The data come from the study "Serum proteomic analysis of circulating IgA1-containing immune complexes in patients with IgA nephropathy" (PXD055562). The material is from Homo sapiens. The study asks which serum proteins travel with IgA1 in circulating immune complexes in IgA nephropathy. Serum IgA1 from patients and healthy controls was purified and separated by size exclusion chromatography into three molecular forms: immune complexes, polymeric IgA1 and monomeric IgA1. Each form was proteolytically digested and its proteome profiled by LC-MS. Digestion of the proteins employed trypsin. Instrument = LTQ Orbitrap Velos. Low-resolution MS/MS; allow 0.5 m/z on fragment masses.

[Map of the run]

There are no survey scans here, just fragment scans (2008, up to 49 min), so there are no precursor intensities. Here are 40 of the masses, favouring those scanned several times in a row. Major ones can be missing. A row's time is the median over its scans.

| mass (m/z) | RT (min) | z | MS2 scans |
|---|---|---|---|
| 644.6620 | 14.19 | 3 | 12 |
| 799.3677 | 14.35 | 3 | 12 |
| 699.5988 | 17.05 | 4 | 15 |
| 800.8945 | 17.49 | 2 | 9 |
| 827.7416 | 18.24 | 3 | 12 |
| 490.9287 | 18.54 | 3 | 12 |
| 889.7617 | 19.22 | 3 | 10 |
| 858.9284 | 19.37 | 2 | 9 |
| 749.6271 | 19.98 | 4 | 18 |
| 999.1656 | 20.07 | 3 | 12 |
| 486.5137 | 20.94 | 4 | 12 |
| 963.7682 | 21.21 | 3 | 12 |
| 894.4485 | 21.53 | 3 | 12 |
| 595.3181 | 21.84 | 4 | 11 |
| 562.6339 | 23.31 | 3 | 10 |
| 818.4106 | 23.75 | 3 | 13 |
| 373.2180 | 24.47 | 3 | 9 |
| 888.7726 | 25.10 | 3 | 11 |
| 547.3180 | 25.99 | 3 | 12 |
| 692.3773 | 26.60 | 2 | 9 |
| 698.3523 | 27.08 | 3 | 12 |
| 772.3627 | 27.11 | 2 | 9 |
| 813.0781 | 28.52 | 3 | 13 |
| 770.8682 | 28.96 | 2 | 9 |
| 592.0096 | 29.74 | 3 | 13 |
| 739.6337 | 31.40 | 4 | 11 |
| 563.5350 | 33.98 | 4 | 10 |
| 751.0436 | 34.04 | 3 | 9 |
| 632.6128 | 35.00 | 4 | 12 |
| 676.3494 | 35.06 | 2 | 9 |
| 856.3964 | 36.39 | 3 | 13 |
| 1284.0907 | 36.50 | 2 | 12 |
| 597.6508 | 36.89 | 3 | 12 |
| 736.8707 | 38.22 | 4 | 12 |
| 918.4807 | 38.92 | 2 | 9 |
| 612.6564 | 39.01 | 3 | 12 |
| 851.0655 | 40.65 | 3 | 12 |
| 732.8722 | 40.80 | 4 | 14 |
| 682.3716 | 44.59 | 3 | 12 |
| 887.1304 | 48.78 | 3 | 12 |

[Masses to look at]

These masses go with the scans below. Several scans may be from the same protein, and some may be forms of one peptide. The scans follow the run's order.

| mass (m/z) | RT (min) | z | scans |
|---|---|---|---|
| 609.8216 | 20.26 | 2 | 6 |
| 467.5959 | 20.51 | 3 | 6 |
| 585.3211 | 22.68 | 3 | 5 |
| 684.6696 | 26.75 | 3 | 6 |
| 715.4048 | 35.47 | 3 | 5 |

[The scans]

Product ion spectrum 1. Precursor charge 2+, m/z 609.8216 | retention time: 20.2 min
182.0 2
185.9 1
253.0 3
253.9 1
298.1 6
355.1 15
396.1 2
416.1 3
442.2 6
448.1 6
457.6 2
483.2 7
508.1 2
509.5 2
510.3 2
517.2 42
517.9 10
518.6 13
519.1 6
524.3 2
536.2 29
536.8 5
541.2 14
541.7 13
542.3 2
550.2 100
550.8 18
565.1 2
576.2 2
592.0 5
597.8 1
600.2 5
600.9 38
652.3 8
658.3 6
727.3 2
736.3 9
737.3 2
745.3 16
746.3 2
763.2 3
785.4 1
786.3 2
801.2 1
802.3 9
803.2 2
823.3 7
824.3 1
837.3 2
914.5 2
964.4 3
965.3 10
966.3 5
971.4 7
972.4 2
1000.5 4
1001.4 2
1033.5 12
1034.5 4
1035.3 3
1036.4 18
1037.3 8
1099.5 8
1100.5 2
Proposed sequence: (pyro)-QAAKPQPWGPR - 0.35
Annotated peaks: 837.3 y7, 965.3 y8, 483.2 y8(2+), 1036.4 y9, 518.6 y9(2+), 600.9 p-H2O(2+), 966.3 y8+i, 1037.3 y9+i

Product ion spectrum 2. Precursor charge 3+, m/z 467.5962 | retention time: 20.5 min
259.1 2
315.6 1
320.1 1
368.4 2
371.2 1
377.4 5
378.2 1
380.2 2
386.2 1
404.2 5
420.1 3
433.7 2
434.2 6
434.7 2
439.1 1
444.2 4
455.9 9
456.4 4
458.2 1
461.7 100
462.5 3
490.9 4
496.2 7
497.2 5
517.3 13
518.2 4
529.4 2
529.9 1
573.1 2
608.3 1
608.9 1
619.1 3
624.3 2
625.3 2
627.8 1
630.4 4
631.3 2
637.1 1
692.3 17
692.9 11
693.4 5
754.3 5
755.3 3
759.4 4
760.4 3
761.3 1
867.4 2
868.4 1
Proposed sequence: QGASGIKEIIQEK - 0.99
Annotated peaks: 404.2 y3, 517.3 y4, 630.4 y5, 759.4 y6, 444.2 y7(2+), 529.4 y9(2+), 496.2 b6-H2O, 624.3 b7-H2O, 754.3 b8-NH3, 867.4 b9-NH3, 461.7 p-H2O(3+), 518.2 y4+i, 631.3 y5+i, 755.3 b8-NH3+i, 868.4 b9-NH3+i

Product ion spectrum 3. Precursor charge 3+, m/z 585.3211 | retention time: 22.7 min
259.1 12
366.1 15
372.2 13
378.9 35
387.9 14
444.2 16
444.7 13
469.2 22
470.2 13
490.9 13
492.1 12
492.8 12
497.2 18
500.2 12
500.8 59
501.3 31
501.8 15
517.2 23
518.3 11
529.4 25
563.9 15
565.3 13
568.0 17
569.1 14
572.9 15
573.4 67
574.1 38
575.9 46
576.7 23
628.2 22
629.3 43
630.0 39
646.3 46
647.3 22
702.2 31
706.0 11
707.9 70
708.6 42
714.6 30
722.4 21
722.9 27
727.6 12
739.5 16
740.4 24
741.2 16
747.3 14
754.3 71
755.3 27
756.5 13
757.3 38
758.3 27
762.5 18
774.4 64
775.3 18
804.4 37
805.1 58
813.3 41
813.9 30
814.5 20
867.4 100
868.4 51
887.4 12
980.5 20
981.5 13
Proposed sequence: (pyro)-QGASGIKEIIQEKQNK - 0.99
Annotated peaks: 517.2 y4, 646.3 y5, 774.4 y6, 387.9 y6(2+), 887.4 y7, 500.8 y8(2+), 565.3 y9(2+), 629.3 y10(2+), 714.6 y12(2+), 497.2 b6, 754.3 b8, 867.4 b9, 980.5 b10, 490.9 b10(2+), 747.3 b14(2+), 804.4 b15(2+), 372.2 y3-NH3, 628.2 y5-H2O, 366.1 b5-H2O, 647.3 y5+i, 755.3 b8+i, 775.3 y6+i, 868.4 b9+i, 981.5 b10+i

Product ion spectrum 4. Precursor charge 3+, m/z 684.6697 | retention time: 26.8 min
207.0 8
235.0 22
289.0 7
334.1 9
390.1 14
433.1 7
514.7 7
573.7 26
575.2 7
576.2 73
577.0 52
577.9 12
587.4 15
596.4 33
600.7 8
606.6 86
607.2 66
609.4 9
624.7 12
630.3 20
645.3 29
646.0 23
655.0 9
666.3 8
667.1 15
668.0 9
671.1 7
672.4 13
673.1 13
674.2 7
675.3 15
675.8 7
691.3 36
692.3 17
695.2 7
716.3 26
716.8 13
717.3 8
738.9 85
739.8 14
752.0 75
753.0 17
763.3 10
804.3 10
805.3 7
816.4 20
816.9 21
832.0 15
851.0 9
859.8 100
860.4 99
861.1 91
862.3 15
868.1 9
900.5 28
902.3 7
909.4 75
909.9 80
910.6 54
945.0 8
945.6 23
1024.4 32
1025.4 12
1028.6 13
Proposed sequence: YAVSEAAAHKYGIDWASGR - 0.99
Annotated peaks: 390.1 y4, 576.2 y5, 691.3 y6, 804.3 y7, 1024.4 y9, 645.3 y11(2+), 716.3 y13(2+), 752.0 y14(2+), 816.9 y15(2+), 859.8 y16(2+), 573.7 y16(3+), 909.9 y17(2+), 606.6 y17(3+), 945.0 y18(2+), 235.0 b2, 334.1 b3, 763.3 b8, 1028.6 b10, 514.7 b10(2+), 596.4 b11(2+), 738.9 b14(2+), 832.0 b15(2+), 851.0 y16-H2O(2+), 587.4 b11-H2O(2+), 207.0 a2, 900.5 b9 or y17-H2O(2+), 1025.4 y9+i

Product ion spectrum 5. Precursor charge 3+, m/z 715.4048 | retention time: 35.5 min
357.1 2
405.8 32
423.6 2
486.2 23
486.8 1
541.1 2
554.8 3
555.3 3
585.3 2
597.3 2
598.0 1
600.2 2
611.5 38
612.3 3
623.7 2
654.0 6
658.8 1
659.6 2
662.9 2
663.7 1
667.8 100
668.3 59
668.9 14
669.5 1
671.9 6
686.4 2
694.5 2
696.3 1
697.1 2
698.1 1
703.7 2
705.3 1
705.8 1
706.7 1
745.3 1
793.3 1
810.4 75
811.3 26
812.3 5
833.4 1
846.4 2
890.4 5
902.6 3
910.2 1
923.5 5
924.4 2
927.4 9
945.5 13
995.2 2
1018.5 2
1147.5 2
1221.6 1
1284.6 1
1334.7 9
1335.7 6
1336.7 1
Proposed sequence: GVALHRPDVYLLPPAREQL - 0.90
Annotated peaks: 810.4 y7, 405.8 y7(2+), 923.5 y8, 902.6 y15(2+), 945.5 b9, 554.8 b10(2+), 611.5 b11(2+), 1334.7 b12, 667.8 b12(2+), 671.9 b18(3+), 927.4 b9-H2O, 811.3 y7+i, 924.4 y8+i, 1335.7 b12+i

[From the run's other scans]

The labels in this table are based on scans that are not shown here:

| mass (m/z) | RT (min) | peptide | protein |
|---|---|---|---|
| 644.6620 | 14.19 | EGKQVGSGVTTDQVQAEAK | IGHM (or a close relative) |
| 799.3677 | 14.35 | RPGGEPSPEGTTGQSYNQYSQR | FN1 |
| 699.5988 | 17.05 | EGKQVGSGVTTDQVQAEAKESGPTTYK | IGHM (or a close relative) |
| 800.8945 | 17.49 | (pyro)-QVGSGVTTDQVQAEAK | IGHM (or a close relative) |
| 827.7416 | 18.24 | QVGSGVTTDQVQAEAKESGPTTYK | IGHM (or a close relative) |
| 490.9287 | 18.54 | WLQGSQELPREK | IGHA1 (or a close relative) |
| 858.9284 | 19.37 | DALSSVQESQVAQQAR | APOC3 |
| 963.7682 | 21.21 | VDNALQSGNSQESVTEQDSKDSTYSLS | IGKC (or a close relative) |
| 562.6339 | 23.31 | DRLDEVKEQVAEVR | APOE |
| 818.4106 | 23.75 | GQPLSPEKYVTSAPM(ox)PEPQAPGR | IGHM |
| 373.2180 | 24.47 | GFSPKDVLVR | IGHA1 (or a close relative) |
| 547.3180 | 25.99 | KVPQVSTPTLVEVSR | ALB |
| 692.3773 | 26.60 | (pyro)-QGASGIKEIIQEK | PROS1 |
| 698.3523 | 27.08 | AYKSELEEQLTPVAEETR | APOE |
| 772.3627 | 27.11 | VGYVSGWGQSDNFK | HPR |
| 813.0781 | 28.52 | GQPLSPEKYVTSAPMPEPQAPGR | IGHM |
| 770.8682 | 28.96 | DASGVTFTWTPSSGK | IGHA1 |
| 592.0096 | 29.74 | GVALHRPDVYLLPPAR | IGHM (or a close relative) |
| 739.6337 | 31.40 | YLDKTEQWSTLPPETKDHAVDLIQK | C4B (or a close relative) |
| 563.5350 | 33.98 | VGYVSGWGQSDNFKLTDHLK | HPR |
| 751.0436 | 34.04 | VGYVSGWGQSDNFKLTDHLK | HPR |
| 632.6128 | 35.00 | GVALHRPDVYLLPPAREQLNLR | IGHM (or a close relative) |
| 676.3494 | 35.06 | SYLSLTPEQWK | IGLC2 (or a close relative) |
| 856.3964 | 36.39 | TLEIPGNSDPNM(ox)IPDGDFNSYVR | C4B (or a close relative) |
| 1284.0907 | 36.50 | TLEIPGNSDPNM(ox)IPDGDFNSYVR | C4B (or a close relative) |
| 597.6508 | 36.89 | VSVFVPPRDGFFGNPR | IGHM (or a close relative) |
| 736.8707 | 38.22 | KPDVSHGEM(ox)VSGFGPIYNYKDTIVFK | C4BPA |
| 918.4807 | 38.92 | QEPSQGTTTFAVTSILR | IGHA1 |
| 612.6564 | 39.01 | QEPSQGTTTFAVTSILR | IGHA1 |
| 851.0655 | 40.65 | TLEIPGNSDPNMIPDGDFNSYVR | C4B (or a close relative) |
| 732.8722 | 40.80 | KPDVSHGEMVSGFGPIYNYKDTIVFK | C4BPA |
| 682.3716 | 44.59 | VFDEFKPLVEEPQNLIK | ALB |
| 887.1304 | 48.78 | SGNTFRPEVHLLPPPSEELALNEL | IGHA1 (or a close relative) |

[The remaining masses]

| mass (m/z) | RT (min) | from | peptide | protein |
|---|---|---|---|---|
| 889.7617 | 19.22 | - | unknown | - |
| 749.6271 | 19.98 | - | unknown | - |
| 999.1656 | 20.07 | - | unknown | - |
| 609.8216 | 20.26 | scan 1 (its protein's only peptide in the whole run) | (pyro)-QAAKPQPWGPR (only a guess) | PCNT, if the peptide is right (rests on one peptide) |
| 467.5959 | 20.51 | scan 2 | QGASGIKEIIQEK | PROS1 |
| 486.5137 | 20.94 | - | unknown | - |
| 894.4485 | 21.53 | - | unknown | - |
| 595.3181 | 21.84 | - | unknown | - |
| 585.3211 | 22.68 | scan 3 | (pyro)-QGASGIKEIIQEKQNK | PROS1 |
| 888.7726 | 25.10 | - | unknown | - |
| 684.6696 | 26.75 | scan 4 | YAVSEAAAHKYGIDWASGR | FCN3 |
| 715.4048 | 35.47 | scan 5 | GVALHRPDVYLLPPAREQL | IGHM (or a close relative) |

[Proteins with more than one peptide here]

- Scans 2 and 3: 2 peptides of Vitamin K-dependent protein S (PROS1, P07225). These scans cover residues 458-473 of its 676 residues.